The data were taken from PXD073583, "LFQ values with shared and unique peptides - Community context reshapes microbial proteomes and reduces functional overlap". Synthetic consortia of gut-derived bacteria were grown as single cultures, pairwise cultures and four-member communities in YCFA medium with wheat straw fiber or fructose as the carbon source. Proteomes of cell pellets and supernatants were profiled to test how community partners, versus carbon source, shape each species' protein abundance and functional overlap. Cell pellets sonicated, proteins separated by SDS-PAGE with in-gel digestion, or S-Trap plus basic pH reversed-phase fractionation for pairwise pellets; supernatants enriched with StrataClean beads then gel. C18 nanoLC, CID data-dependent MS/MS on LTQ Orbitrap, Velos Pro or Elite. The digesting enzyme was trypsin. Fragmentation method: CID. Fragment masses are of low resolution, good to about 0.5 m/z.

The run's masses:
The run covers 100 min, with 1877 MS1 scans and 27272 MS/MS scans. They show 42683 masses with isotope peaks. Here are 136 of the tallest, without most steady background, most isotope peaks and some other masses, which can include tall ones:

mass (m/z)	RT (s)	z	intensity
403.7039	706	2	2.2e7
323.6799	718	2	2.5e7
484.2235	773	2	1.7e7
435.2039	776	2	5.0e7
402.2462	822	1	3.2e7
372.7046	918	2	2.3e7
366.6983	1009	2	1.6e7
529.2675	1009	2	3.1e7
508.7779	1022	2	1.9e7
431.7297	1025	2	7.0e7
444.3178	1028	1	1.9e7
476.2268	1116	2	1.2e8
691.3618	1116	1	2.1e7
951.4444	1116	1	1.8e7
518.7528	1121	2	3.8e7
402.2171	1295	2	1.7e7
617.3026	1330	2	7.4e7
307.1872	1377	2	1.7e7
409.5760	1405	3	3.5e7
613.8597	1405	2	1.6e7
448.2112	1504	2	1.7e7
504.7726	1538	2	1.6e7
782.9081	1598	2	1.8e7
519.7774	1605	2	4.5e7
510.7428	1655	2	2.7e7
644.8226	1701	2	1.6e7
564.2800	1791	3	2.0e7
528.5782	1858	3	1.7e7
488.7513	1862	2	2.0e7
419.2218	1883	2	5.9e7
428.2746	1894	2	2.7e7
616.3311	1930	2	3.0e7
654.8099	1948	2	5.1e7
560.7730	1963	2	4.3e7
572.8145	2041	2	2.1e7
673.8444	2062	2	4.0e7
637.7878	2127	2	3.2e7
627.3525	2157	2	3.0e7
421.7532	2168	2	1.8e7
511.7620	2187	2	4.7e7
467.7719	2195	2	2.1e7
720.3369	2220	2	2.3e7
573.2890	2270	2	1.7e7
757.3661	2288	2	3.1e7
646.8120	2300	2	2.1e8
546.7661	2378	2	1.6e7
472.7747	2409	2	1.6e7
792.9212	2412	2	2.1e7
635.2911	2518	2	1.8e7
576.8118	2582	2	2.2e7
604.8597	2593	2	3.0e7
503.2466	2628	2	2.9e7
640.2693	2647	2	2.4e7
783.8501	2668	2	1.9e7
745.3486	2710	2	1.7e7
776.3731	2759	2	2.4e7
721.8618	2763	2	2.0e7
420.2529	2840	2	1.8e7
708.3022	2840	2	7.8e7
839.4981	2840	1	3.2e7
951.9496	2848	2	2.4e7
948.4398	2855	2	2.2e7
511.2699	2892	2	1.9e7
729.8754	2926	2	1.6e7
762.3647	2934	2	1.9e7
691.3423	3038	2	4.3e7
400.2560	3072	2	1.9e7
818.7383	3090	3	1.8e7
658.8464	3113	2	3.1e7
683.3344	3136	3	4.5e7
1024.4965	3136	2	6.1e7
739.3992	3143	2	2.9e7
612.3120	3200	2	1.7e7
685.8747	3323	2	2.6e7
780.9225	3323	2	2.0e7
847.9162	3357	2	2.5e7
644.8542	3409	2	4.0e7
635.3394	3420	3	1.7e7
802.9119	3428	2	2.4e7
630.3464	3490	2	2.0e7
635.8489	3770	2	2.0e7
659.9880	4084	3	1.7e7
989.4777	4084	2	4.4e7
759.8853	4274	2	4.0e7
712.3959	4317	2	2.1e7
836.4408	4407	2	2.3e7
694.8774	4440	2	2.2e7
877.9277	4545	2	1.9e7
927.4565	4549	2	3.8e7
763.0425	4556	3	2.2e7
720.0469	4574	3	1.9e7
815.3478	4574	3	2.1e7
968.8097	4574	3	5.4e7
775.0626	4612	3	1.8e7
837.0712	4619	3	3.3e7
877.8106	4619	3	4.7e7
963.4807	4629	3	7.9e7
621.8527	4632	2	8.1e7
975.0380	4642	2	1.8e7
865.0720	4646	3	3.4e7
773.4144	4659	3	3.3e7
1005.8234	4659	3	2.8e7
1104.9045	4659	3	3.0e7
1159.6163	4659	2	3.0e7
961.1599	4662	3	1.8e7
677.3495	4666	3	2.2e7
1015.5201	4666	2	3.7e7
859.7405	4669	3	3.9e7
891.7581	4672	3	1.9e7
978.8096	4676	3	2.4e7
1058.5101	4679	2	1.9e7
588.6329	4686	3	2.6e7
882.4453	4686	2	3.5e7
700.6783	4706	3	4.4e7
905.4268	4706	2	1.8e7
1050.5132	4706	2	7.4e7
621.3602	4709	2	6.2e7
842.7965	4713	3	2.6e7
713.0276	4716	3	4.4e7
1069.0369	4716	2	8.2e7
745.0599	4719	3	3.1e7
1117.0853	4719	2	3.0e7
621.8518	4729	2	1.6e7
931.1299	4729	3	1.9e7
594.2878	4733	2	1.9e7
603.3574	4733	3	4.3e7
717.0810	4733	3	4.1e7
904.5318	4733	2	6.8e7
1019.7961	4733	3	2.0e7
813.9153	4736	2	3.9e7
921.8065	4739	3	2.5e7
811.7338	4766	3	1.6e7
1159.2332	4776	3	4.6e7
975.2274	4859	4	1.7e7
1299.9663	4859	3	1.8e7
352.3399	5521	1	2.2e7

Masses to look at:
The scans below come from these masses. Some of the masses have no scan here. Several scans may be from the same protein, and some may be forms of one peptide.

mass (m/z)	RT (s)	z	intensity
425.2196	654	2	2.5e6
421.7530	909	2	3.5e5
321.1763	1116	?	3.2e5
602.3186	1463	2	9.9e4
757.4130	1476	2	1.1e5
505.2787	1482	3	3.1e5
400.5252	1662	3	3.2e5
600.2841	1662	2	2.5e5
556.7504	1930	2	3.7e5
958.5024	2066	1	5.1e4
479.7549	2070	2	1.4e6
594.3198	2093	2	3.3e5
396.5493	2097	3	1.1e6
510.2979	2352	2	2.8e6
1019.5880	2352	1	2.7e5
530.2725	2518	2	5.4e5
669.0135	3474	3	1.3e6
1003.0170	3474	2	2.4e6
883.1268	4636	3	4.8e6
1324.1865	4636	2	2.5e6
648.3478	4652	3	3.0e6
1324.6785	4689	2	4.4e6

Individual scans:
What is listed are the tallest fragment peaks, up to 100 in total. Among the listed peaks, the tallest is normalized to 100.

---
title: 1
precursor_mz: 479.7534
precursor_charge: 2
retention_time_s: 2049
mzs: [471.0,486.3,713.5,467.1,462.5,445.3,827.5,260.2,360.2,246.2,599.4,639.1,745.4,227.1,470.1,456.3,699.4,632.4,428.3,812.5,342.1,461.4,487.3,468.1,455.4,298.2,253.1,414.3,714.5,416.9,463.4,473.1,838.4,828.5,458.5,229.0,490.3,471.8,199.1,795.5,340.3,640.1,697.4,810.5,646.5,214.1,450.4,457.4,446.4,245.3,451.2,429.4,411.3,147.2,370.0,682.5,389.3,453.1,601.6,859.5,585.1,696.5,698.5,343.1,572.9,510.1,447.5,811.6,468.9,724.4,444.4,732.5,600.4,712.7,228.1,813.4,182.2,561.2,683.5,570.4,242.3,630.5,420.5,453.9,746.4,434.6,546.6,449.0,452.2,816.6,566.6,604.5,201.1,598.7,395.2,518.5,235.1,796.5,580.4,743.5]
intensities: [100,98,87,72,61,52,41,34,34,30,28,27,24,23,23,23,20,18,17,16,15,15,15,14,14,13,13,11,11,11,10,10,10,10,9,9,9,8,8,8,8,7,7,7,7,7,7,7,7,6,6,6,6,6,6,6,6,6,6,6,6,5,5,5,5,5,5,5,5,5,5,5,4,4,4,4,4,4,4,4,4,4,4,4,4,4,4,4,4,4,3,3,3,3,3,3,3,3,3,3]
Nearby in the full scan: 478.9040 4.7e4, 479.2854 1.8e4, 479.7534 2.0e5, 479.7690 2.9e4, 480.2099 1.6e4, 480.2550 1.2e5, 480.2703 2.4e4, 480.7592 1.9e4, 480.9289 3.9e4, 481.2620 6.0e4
Rank 1: MNNIPEIK (very strong, 99%)
Peak assignments:
147.2  y1 +K
260.2  y2 +I
389.3  y3 +E
486.3  y4 +P
599.4  y5 +I
713.5  y6 +N
827.5  y7 +N
414.3  y7(2+)
246.2  b2 +MN
360.2  b3 +N
699.4  b6 +IPE
812.5  b7 +I
242.3  y2-H2O
696.5  y6-NH3
810.5  y7-NH3
229.0  b2-NH3
342.1  b3-H2O
456.3  b4-NH3
795.5  b7-NH3
471.0  prec-H2O(2+)
457.4  b4-NH3 isotope
487.3  y4 isotope
600.4  y5 isotope
714.5  y6 isotope
796.5  b7-NH3 isotope
813.4  b7 isotope
828.5  y7 isotope

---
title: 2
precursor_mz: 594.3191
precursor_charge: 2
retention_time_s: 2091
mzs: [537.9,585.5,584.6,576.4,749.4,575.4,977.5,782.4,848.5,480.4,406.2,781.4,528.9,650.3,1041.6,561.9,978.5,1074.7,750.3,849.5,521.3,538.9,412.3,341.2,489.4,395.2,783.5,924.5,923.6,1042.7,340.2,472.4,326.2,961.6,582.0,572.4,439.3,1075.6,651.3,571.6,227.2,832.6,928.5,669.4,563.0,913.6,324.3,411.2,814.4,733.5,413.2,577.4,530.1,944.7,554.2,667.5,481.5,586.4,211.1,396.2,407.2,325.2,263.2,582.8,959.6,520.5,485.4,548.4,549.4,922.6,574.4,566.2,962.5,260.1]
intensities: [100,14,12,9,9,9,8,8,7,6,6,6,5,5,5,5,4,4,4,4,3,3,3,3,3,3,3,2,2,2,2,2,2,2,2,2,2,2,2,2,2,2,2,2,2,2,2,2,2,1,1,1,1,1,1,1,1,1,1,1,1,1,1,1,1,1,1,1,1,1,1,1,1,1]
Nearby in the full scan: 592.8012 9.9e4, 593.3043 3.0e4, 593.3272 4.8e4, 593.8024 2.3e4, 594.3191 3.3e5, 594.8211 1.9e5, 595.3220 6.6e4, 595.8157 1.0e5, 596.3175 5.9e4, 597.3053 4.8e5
Rank 1: IPEVVEDMKK (very strong, 99%)
Peak assignments:
406.2  y3 +MKK
521.3  y4 +D
650.3  y5 +E
749.4  y6 +V
848.5  y7 +V
977.5  y8 +E
489.4  y8(2+)
1074.7  y9 +P
537.9  y9(2+)
340.2  b3 +IPE
782.4  b7
1041.6  b9 +MK
585.5  prec-H2O(2+)
407.2  y3 isotope
651.3  y5 isotope
750.3  y6 isotope
783.5  b7 isotope
849.5  y7 isotope
978.5  y8 isotope
1042.7  b9 isotope
1075.6  y9 isotope

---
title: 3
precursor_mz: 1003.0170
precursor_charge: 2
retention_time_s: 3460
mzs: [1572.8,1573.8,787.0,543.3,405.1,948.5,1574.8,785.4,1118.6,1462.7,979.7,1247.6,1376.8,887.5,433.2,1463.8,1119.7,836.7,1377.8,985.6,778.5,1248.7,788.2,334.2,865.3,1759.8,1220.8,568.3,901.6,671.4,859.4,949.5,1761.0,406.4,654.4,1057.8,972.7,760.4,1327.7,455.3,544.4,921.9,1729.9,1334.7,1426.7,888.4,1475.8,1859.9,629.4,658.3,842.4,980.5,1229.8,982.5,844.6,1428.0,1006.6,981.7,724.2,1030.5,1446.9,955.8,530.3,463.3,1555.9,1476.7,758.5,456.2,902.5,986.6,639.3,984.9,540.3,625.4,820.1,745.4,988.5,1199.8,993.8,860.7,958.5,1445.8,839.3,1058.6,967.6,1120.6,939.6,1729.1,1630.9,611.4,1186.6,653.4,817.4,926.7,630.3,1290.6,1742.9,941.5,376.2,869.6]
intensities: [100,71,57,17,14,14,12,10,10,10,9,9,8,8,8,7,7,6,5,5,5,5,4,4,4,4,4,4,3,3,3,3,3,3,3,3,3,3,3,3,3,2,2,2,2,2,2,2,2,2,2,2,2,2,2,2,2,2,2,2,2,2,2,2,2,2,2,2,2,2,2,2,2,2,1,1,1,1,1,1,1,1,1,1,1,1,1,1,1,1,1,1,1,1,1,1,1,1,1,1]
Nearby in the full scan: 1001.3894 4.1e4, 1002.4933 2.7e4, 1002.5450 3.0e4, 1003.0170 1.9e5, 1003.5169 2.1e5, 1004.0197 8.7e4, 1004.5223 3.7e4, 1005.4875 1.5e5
Rank 1: YIGVPVEEIGYNQPAEVK (very strong, 99%)
Peak assignments:
543.3  y5
671.4  y6 +Q
785.4  y7 +N
948.5  y8 +Y
1118.6  y10 +IG
1247.6  y11 +E
1376.8  y12 +E
1475.8  y13 +V
1572.8  y14 +P
787.0  y14(2+)
334.2  b3 +YIG
433.2  b4 +V
629.4  b6 +PV
887.5  b8 +EE
1220.8  b11 +IGY
1334.7  b12 +N
1462.7  b13 +Q
1759.8  b16 +PAE
654.4  y6-NH3
1229.8  y11-H2O
405.1  a4
544.4  y5 isotope
888.4  b8 isotope
949.5  y8 isotope
1119.7  y10 isotope
1248.7  y11 isotope
1377.8  y12 isotope
1463.8  b13 isotope
1476.7  y13 isotope
1573.8  y14 isotope
1761.0  b16 isotope

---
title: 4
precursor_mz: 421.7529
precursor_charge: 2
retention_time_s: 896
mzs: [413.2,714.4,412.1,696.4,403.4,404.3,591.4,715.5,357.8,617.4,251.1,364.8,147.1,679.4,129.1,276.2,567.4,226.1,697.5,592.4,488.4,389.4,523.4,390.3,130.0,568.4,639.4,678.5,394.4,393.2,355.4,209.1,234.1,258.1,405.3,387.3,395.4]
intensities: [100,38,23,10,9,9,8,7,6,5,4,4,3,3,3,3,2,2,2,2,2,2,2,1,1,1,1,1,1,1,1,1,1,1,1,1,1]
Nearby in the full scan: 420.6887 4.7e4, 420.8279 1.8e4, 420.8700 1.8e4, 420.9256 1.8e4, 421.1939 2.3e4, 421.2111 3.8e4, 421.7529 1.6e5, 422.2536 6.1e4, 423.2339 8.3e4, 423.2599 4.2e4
Rank 1: KPEVLEK (very strong, 99%)
Peak assignments:
147.1  y1 +K
276.2  y2 +E
617.4  y5 +EVL
714.4  y6 +P
357.8  y6(2+)
226.1  b2 +KP
567.4  b5 +EVL
696.4  b6 +E
129.1  y1-H2O
679.4  b6-NH3
413.2  prec-H2O(2+)
715.5  y6 isotope

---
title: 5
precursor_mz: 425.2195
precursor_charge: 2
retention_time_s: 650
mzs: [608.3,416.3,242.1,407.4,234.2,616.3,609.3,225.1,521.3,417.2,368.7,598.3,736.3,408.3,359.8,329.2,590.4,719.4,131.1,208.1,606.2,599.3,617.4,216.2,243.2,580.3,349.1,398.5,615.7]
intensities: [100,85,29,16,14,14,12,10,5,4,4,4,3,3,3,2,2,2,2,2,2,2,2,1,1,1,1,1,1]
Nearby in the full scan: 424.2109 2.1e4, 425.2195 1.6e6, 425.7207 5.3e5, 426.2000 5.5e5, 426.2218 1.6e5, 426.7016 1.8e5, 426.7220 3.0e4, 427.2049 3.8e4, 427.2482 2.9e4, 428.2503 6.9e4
Rank 1: LQSTADSK (very strong, 99%)
Peak assignments:
234.2  y2 +SK
349.1  y3 +D
521.3  y5 +TA
608.3  y6 +S
736.3  y7 +Q
368.7  y7(2+)
242.1  b2 +LQ
329.2  b3 +S
616.3  b6 +TAD
590.4  y6-H2O
719.4  y7-NH3
359.8  y7-H2O(2+)
225.1  b2-NH3
598.3  b6-H2O
416.3  prec-H2O(2+)
609.3  y6 isotope
617.4  b6 isotope

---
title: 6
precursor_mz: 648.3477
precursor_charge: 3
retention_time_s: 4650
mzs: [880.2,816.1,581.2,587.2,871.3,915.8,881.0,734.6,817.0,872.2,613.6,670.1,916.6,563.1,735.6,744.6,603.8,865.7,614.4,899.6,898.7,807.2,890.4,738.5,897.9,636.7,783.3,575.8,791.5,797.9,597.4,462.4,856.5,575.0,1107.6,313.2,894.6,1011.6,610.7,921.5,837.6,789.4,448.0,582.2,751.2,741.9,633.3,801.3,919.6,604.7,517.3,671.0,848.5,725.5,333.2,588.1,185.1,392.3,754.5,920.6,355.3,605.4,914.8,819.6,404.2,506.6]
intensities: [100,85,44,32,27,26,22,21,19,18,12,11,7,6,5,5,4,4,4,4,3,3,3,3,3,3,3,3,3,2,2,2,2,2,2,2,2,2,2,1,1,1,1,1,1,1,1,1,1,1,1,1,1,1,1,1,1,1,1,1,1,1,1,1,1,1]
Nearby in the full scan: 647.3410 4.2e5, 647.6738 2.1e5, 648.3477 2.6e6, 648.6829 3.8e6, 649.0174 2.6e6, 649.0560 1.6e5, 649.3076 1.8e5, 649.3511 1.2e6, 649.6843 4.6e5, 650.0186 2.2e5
Rank 1: LAQYELTLLDWIEAHK (strong, 95%); else LAQYEITLLDWIEAHK (very weak, 5%)
The I/L forms fit the peaks equally well.
Peak assignments (first sequence):
597.4  y5
783.3  y6 +W
563.1  y9(2+) +LLD
613.6  y10(2+) +T
670.1  y11(2+) +L
734.6  y12(2+) +E
816.1  y13(2+) +Y
880.2  y14(2+) +Q
915.8  y15(2+) +A
581.2  b10(2+)
587.2  y14(3+) or b5-H2O
871.3  y14-H2O(2+) or y14-NH3(2+)

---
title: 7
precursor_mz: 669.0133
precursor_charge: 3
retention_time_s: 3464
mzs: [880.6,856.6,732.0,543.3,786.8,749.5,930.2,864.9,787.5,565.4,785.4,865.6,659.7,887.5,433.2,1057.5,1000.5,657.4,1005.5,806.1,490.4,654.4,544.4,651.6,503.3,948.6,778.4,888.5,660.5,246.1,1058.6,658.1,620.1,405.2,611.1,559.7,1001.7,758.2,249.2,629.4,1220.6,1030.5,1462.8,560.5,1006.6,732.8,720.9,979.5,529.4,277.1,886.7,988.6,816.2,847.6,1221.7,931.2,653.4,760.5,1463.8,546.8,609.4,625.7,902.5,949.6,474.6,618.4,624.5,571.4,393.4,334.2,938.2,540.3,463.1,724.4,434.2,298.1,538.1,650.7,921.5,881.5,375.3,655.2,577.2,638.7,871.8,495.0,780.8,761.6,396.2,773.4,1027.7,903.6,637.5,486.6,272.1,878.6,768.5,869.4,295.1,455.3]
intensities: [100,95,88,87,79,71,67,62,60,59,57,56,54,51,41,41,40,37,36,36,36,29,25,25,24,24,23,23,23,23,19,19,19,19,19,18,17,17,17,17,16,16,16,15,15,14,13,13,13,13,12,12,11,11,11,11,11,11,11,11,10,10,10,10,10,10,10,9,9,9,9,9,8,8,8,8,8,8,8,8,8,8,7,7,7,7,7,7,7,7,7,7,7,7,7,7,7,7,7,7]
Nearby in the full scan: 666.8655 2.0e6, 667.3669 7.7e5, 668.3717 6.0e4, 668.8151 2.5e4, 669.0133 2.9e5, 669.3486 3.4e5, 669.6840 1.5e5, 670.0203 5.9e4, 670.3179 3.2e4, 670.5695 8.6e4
The same neutral mass as scan 3, at another charge and at about the same time. The peaks in common include that scan's b6, b8, b11, b13, y5, y7, y8 and y14(2+).
Rank 1: YIGVPVEEIGYNQPAEVK (very strong, 99%)
Peak assignments:
246.1  y2 +VK
375.3  y3 +E
543.3  y5 +PA
272.1  y5(2+)
785.4  y7 +NQ
393.4  y7(2+)
948.6  y8 +Y
1005.5  y9 +G
503.3  y9(2+)
559.7  y10(2+) +I
624.5  y11(2+) +E
786.8  y14(2+) +PVE
864.9  y16(2+) +GV
277.1  b2 +YI
334.2  b3 +G
433.2  b4 +V
629.4  b6 +PV
887.5  b8 +EE
1000.5  b9 +I
1057.5  b10 +G
529.4  b10(2+)
1220.6  b11 +Y
611.1  b11(2+)
1462.8  b13 +NQ
732.0  b13(2+)
816.2  b15(2+) +PA
880.6  b16(2+) +E
930.2  b17(2+) +V
654.4  y6-NH3
869.4  b8-H2O
249.2  a2
405.2  a4
434.2  b4 isotope
544.4  y5 isotope
655.2  y6-NH3 isotope
888.5  b8 isotope
949.6  y8 isotope
1001.7  b9 isotope
1006.6  y9 isotope
1058.6  b10 isotope
1221.7  b11 isotope
1463.8  b13 isotope

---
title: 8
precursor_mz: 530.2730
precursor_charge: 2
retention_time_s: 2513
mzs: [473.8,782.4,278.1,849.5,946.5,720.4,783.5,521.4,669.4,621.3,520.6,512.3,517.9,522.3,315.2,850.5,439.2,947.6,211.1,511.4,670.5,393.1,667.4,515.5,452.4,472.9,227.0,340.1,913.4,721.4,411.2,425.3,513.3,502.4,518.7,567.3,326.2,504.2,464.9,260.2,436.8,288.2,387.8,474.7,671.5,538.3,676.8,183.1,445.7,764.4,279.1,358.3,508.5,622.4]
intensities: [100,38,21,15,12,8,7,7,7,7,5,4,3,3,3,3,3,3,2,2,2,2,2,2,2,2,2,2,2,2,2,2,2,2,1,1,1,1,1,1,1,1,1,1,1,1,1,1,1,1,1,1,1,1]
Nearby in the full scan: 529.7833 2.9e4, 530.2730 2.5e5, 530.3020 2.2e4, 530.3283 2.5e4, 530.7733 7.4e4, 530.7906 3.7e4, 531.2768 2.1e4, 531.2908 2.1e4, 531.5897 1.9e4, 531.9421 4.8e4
Relative to scan 2, this peptide measures about 128.09 Da lighter. Recurring here: that scan's b7. Shifted by that mass: that scan's y3 to 278.1 (y2 here), y4 to 393.1 (y3 here), y6 to 621.3 (y5 here), y7 to 720.4 (y6 here), y8 to 849.5 (y7 here).
Rank 1: IPEVVEDMK (very strong, 99%)
Peak assignments:
278.1  y2 +MK
393.1  y3 +D
621.3  y5 +VE
720.4  y6 +V
849.5  y7 +E
946.5  y8 +P
473.8  y8(2+)
211.1  b2 +IP
439.2  b4 +EV
667.4  b6 +VE
782.4  b7 +D
622.4  y5 isotope
721.4  y6 isotope
783.5  b7 isotope
850.5  y7 isotope
947.6  y8 isotope

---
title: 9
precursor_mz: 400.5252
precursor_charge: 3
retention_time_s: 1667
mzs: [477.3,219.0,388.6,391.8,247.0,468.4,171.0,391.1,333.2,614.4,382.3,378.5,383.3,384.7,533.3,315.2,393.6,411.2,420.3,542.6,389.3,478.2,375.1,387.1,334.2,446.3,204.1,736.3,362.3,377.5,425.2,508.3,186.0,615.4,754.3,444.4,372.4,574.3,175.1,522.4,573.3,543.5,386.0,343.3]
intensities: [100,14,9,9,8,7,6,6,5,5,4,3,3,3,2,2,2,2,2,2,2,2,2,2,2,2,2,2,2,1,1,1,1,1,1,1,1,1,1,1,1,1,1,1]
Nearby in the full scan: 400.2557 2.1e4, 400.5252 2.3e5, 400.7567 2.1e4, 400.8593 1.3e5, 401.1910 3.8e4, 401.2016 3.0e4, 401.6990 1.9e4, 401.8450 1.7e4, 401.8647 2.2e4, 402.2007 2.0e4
Rank 1: DMYKESIEGK (very strong, 99%)
Peak assignments:
333.2  y3 +EGK
533.3  y5 +SI
477.3  y8(2+) +YKE
542.6  y9(2+) +M
247.0  b2 +DM
315.2  y3-H2O
468.4  y8-H2O(2+)
219.0  a2
382.3  a3

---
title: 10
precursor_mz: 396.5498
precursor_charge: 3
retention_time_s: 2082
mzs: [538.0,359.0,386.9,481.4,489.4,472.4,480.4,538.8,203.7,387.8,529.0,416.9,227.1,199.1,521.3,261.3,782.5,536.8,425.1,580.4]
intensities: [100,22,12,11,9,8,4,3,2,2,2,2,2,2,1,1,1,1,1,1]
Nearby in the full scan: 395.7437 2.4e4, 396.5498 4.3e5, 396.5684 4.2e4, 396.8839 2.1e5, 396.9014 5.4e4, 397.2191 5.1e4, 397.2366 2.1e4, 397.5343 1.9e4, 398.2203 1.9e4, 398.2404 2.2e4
The same neutral mass as scan 2, at another charge and at about the same time. Recurring here: scan 2's b7, y8(2+) and y9(2+).
Rank 1: IPEVVEDMKK (very strong, 99%)
Peak assignments:
203.7  y3(2+) +MKK
489.4  y8(2+)
538.0  y9(2+) +P
359.0  y9(3+)
782.5  b7
480.4  y8-H2O(2+)

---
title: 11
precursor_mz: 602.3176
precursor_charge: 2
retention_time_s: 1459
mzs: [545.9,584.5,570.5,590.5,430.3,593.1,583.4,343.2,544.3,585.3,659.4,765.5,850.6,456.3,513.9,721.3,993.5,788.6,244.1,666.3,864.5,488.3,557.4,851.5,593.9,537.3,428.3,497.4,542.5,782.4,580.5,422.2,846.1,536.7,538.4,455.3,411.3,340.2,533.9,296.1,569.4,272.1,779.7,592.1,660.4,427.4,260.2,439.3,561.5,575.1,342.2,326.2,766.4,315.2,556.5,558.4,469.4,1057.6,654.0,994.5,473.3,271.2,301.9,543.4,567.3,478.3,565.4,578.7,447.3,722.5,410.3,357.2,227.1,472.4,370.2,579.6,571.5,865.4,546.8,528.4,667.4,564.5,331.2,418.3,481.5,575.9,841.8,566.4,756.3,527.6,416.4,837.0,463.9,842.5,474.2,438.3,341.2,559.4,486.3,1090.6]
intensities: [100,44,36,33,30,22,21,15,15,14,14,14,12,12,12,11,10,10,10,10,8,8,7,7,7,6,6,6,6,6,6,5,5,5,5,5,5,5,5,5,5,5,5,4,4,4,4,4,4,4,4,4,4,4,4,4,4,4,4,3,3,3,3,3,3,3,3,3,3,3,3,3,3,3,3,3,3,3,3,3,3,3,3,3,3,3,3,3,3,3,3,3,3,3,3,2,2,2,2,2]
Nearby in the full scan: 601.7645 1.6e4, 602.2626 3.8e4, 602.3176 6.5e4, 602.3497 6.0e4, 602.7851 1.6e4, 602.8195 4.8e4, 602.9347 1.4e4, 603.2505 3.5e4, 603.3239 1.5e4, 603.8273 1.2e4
Relative to scan 2, this peptide measures about 16.00 Da heavier. Recurring here: that scan's b3 and b7. Shifted by that mass: scan 2's b9 to 1057.6, y3 to 422.2, y4 to 537.3, y5 to 666.3, y6 to 765.5.
Rank 1: IPEVVEDM(ox)KK (very strong, 99%)
Peak assignments:
422.2  y3 +M(ox)KK
537.3  y4 +D
666.3  y5 +E
765.5  y6 +V
864.5  y7 +V
993.5  y8 +E
1090.6  y9 +P
545.9  y9(2+)
340.2  b3 +IPE
439.3  b4 +V
782.4  b7 +VED
1057.6  b9 +M(ox)K
411.3  a4
766.4  y6 isotope
865.4  y7 isotope
994.5  y8 isotope

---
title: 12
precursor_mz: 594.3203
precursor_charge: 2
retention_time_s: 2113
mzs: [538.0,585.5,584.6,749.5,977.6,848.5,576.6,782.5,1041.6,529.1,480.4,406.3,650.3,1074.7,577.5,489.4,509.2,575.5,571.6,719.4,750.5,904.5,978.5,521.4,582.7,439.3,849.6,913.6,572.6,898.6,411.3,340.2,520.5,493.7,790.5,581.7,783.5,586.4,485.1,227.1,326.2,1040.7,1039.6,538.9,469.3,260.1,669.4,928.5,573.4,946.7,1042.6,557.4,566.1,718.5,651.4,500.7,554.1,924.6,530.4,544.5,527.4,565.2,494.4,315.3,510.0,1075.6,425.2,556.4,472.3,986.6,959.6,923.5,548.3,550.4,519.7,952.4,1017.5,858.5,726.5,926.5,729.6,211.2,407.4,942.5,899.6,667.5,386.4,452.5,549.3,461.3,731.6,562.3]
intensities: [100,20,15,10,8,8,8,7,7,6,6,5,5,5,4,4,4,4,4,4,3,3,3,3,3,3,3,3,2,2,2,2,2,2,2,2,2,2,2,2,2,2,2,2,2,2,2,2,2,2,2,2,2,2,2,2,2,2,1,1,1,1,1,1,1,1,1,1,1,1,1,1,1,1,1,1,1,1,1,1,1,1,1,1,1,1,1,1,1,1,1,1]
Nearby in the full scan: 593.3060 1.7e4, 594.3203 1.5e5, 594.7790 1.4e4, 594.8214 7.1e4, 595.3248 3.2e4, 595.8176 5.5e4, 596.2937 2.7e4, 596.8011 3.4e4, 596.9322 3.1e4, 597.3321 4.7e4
Same neutral mass as scan 10, at another charge. Recurring here: that scan's b7, y8(2+) and y9(2+).
Rank 1: IPEVVEDMKK (very strong, 99%)
Peak assignments:
406.3  y3 +MKK
521.4  y4 +D
650.3  y5 +E
749.5  y6 +V
848.5  y7 +V
977.6  y8 +E
489.4  y8(2+)
1074.7  y9 +P
538.0  y9(2+)
340.2  b3 +IPE
439.3  b4 +V
782.5  b7 +VED
913.6  b8 +M
1041.6  b9 +K
520.5  b5-H2O
411.3  a4
585.5  prec-H2O(2+)
407.4  y3 isotope
651.4  y5 isotope
750.5  y6 isotope
783.5  b7 isotope
849.6  y7 isotope
978.5  y8 isotope
1042.6  b9 isotope
1075.6  y9 isotope

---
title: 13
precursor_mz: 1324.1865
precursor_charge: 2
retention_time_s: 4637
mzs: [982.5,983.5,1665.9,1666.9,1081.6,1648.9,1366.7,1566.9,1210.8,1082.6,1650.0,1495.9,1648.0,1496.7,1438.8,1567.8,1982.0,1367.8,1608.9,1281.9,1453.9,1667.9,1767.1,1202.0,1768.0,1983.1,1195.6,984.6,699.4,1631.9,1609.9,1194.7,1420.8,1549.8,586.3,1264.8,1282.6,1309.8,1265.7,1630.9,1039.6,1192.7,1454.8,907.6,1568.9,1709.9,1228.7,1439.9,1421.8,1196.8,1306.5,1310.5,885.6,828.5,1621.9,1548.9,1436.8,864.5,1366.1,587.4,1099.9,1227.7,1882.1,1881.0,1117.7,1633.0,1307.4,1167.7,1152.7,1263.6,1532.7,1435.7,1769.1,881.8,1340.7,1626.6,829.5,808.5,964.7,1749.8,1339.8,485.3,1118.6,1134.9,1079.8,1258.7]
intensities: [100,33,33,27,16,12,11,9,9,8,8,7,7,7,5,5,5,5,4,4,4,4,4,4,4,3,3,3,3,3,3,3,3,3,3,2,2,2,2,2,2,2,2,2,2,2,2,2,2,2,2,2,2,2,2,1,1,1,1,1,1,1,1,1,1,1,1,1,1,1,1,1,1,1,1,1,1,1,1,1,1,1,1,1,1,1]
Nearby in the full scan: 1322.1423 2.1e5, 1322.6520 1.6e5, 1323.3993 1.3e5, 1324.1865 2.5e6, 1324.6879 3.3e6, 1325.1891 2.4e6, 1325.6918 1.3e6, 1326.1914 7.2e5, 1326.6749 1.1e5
Rank 1: NLPIEVTNGTLEGDIVPGEITFYR (very strong, 99%)
Peak assignments:
586.3  y4
699.4  y5 +I
982.5  y8 +PGE
1081.6  y9 +V
1194.7  y10 +I
1309.8  y11 +D
1366.7  y12 +G
1495.9  y13 +E
1608.9  y14 +L
1767.1  y16 +GT
1982.0  y18 +TN
1210.8  y22(2+)
1281.9  b12
1453.9  b14 +GD
1566.9  b15 +I
1665.9  b16 +V
1264.8  b12-NH3
1549.8  b15-NH3
1648.0  b16-H2O
1648.9  b16-NH3
983.5  y8 isotope
1082.6  y9 isotope
1265.7  b12-NH3 isotope
1367.8  y12 isotope
1454.8  b14 isotope
1496.7  y13 isotope
1567.8  b15 isotope
1609.9  y14 isotope
1650.0  b16-NH3 isotope
1666.9  b16 isotope
1768.0  y16 isotope
1983.1  y18 isotope

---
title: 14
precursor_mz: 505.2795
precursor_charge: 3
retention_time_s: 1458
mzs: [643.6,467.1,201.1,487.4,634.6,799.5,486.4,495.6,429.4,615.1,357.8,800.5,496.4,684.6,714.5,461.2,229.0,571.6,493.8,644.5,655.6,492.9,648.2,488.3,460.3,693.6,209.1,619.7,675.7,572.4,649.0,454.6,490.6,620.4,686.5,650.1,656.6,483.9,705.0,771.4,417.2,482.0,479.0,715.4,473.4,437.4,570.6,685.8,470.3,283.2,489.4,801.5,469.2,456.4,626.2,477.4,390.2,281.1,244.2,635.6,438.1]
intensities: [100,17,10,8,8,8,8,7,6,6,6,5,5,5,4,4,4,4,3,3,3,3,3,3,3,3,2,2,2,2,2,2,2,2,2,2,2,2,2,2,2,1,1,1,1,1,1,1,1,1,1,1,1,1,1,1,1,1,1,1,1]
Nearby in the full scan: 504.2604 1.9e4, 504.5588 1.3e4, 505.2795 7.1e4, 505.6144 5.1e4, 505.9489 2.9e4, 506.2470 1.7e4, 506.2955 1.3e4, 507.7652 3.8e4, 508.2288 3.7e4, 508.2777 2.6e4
Rank 1: DLGSGNKKPEVLEK (very strong, 99%)
Peak assignments:
714.5  y6
571.6  y10(2+)
615.1  y11(2+) +S
643.6  y12(2+) +G
467.1  y13(3+) +L
229.0  b2 +DL
684.6  b13(2+)
201.1  a2
715.4  y6 isotope

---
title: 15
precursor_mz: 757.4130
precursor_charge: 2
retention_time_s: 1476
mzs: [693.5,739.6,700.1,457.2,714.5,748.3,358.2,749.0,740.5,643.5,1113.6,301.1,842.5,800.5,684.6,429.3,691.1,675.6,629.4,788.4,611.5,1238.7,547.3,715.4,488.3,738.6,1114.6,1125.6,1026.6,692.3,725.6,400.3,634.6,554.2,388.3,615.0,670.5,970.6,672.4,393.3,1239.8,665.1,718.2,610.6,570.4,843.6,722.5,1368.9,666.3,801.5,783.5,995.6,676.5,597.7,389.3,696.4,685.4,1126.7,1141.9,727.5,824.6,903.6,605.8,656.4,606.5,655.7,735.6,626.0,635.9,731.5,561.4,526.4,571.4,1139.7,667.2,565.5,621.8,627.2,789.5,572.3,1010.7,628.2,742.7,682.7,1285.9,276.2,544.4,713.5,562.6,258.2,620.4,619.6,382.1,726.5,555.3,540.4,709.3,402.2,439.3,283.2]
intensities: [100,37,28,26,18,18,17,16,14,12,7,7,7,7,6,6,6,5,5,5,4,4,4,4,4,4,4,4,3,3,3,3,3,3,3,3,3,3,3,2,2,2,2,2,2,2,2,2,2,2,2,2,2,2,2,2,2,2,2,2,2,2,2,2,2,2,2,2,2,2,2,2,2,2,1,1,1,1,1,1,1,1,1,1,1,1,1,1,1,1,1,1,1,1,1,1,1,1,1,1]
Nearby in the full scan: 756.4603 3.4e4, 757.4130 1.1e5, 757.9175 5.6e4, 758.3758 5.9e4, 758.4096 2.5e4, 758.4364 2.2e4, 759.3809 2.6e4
Same neutral mass as scan 14, at another charge and at about the same time. The peaks in common include scan 14's y6, y11(2+) and y12(2+).
Rank 1: DLGSGNKKPEVLEK (very strong, 99%)
Peak assignments:
488.3  y4
714.5  y6 +PE
842.5  y7 +K
970.6  y8 +K
615.0  y11(2+) +SGN
643.5  y12(2+) +G
700.1  y13(2+) +L
672.4  b7
800.5  b8 +K
1026.6  b10 +PE
1125.6  b11 +V
1238.7  b12 +L
783.5  b8-NH3
748.3  prec-H2O(2+)
715.4  y6 isotope
801.5  b8 isotope
843.6  y7 isotope
1126.7  b11 isotope
1239.8  b12 isotope

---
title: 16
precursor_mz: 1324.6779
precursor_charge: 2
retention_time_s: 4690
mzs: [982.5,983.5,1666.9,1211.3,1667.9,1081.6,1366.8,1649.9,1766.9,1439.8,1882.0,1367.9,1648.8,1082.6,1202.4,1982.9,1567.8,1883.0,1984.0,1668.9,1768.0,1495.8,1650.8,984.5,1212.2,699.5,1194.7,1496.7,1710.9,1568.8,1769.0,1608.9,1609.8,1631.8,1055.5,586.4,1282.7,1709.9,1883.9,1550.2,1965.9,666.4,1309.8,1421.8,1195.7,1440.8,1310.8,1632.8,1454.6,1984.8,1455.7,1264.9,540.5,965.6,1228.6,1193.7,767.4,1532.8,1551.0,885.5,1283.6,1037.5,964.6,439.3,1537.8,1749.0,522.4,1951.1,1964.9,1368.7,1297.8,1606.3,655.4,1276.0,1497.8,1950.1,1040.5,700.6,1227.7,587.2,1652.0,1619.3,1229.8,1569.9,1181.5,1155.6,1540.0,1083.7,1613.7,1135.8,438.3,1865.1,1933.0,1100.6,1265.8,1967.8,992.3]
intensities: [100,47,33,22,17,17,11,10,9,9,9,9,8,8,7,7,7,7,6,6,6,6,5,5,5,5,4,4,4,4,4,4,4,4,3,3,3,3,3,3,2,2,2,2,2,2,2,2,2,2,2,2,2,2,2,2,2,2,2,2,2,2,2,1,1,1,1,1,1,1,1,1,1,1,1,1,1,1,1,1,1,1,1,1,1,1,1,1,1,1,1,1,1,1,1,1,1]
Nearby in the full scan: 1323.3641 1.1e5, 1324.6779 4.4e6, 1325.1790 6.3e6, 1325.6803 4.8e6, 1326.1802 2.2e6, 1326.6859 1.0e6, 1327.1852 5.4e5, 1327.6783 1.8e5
Relative to scan 13, this peptide measures about 0.98 Da heavier. The peaks in common include scan 13's y8, y9, y10, y11, y12, y13, y14 and y16.
Rank 1: NLPIEVTN(deam)GTLEGDIVPGEITFYR (strong, 95%)
Peak assignments:
586.4  y4
699.5  y5 +I
982.5  y8 +PGE
1081.6  y9 +V
1194.7  y10 +I
1309.8  y11 +D
1366.8  y12 +G
1495.8  y13 +E
1608.9  y14 +L
1709.9  y15 +T
1766.9  y16 +G
1882.0  y17 +N(deam)
1982.9  y18 +T
1211.3  y22(2+)
666.4  b6
1282.7  b12
1454.6  b14 +GD
1567.8  b15 +I
1666.9  b16 +V
1965.9  y18-NH3
1648.8  b16-H2O
1649.9  b16-NH3
587.2  y4 isotope
700.6  y5 isotope
983.5  y8 isotope
1082.6  y9 isotope
1195.7  y10 isotope
1283.6  b12 isotope
1310.8  y11 isotope
1367.9  y12 isotope
1455.7  b14 isotope
1496.7  y13 isotope
1568.8  b15 isotope
1609.8  y14 isotope
1650.8  b16-NH3 isotope
1667.9  b16 isotope
1768.0  y16 isotope
1883.0  y17 isotope
1984.0  y18 isotope

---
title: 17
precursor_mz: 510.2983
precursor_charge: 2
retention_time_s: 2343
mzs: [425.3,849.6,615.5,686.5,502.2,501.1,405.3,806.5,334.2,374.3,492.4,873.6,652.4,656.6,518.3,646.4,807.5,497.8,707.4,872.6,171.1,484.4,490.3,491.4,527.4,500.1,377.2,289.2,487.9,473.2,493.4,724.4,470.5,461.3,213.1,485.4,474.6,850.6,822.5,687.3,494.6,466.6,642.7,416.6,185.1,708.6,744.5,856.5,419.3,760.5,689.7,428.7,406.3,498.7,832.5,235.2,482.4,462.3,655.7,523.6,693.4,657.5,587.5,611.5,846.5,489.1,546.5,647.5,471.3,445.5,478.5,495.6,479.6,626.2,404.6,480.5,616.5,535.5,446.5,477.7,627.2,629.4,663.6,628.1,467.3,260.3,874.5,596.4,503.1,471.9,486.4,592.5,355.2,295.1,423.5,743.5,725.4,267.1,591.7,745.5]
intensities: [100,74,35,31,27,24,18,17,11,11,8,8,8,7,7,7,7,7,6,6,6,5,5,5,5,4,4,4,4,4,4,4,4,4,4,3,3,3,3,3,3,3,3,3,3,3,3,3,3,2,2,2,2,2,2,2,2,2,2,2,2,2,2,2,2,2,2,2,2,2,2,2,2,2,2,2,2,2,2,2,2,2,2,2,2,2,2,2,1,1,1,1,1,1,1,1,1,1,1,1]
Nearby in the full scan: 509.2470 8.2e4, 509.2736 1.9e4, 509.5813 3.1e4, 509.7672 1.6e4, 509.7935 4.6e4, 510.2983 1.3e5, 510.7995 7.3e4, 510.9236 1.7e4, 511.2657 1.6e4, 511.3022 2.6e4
Rank 1: AVYALQNLK (very strong, 99%)
Peak assignments:
374.3  y3 +NLK
502.2  y4 +Q
615.5  y5 +L
686.5  y6 +A
849.6  y7 +Y
425.3  y7(2+)
171.1  b2 +AV
334.2  b3 +Y
405.3  b4 +A
518.3  b5 +L
646.4  b6 +Q
760.5  b7 +N
873.6  b8 +L
484.4  y4-H2O
832.5  y7-NH3
856.5  b8-NH3
377.2  a4
490.3  a5
501.1  prec-H2O(2+)
406.3  b4 isotope
503.1  y4 isotope
616.5  y5 isotope
647.5  b6 isotope
850.6  y7 isotope
874.5  b8 isotope

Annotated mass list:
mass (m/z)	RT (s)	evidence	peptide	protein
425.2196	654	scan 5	LQSTADSK	L-fucose isomerase (A0A1M6BYV3)
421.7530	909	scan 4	KPEVLEK	L-fucose isomerase (A0A1M6BYV3)
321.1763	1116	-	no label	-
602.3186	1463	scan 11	IPEVVEDM(ox)KK	L-fucose isomerase (A0A1M6BYV3)
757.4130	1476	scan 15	DLGSGNKKPEVLEK	L-fucose isomerase (A0A1M6BYV3)
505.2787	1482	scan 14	DLGSGNKKPEVLEK	L-fucose isomerase (A0A1M6BYV3)
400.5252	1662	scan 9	DMYKESIEGK	L-fucose isomerase (A0A1M6BYV3)
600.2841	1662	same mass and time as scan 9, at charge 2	DMYKESIEGK	L-fucose isomerase (A0A1M6BYV3)
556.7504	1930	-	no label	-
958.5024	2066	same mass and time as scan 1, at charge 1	MNNIPEIK	L-fucose isomerase (A0A1M6BYV3)
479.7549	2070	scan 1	MNNIPEIK	L-fucose isomerase (A0A1M6BYV3)
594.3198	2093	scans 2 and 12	IPEVVEDMKK	L-fucose isomerase (A0A1M6BYV3)
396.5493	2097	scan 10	IPEVVEDMKK	L-fucose isomerase (A0A1M6BYV3)
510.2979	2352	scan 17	AVYALQNLK	L-fucose isomerase (A0A1M6BYV3)
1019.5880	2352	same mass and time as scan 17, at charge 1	AVYALQNLK	L-fucose isomerase (A0A1M6BYV3)
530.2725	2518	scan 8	IPEVVEDMK	L-fucose isomerase (A0A1M6BYV3)
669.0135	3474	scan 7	YIGVPVEEIGYNQPAEVK	L-fucose isomerase (A0A1M6BYV3)
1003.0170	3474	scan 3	YIGVPVEEIGYNQPAEVK	L-fucose isomerase (A0A1M6BYV3)
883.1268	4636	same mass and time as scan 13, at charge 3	NLPIEVTNGTLEGDIVPGEITFYR	L-fucose isomerase (A0A1M6BYV3)
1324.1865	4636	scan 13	NLPIEVTNGTLEGDIVPGEITFYR	L-fucose isomerase (A0A1M6BYV3)
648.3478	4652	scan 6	LAQYELTLLDWIEAHK	L-fucose isomerase (A0A1M6BYV3)
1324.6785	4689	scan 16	NLPIEVTN(deam)GTLEGDIVPGEITFYR	L-fucose isomerase (A0A1M6BYV3)

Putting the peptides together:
- Scans 1, 2, 3, 4, 5, 6, 7, 8, 9, 10, 11, 12, 13, 14, 15, 16 and 17: 11 peptides of L-fucose isomerase (SAMN02745229_03250, A0A1M6BYV3, Butyrivibrio fibrisolvens). These scans cover residues 1-8, 161-169, 218-257, 330-339, 375-406 and 469-486 of its 494 residues.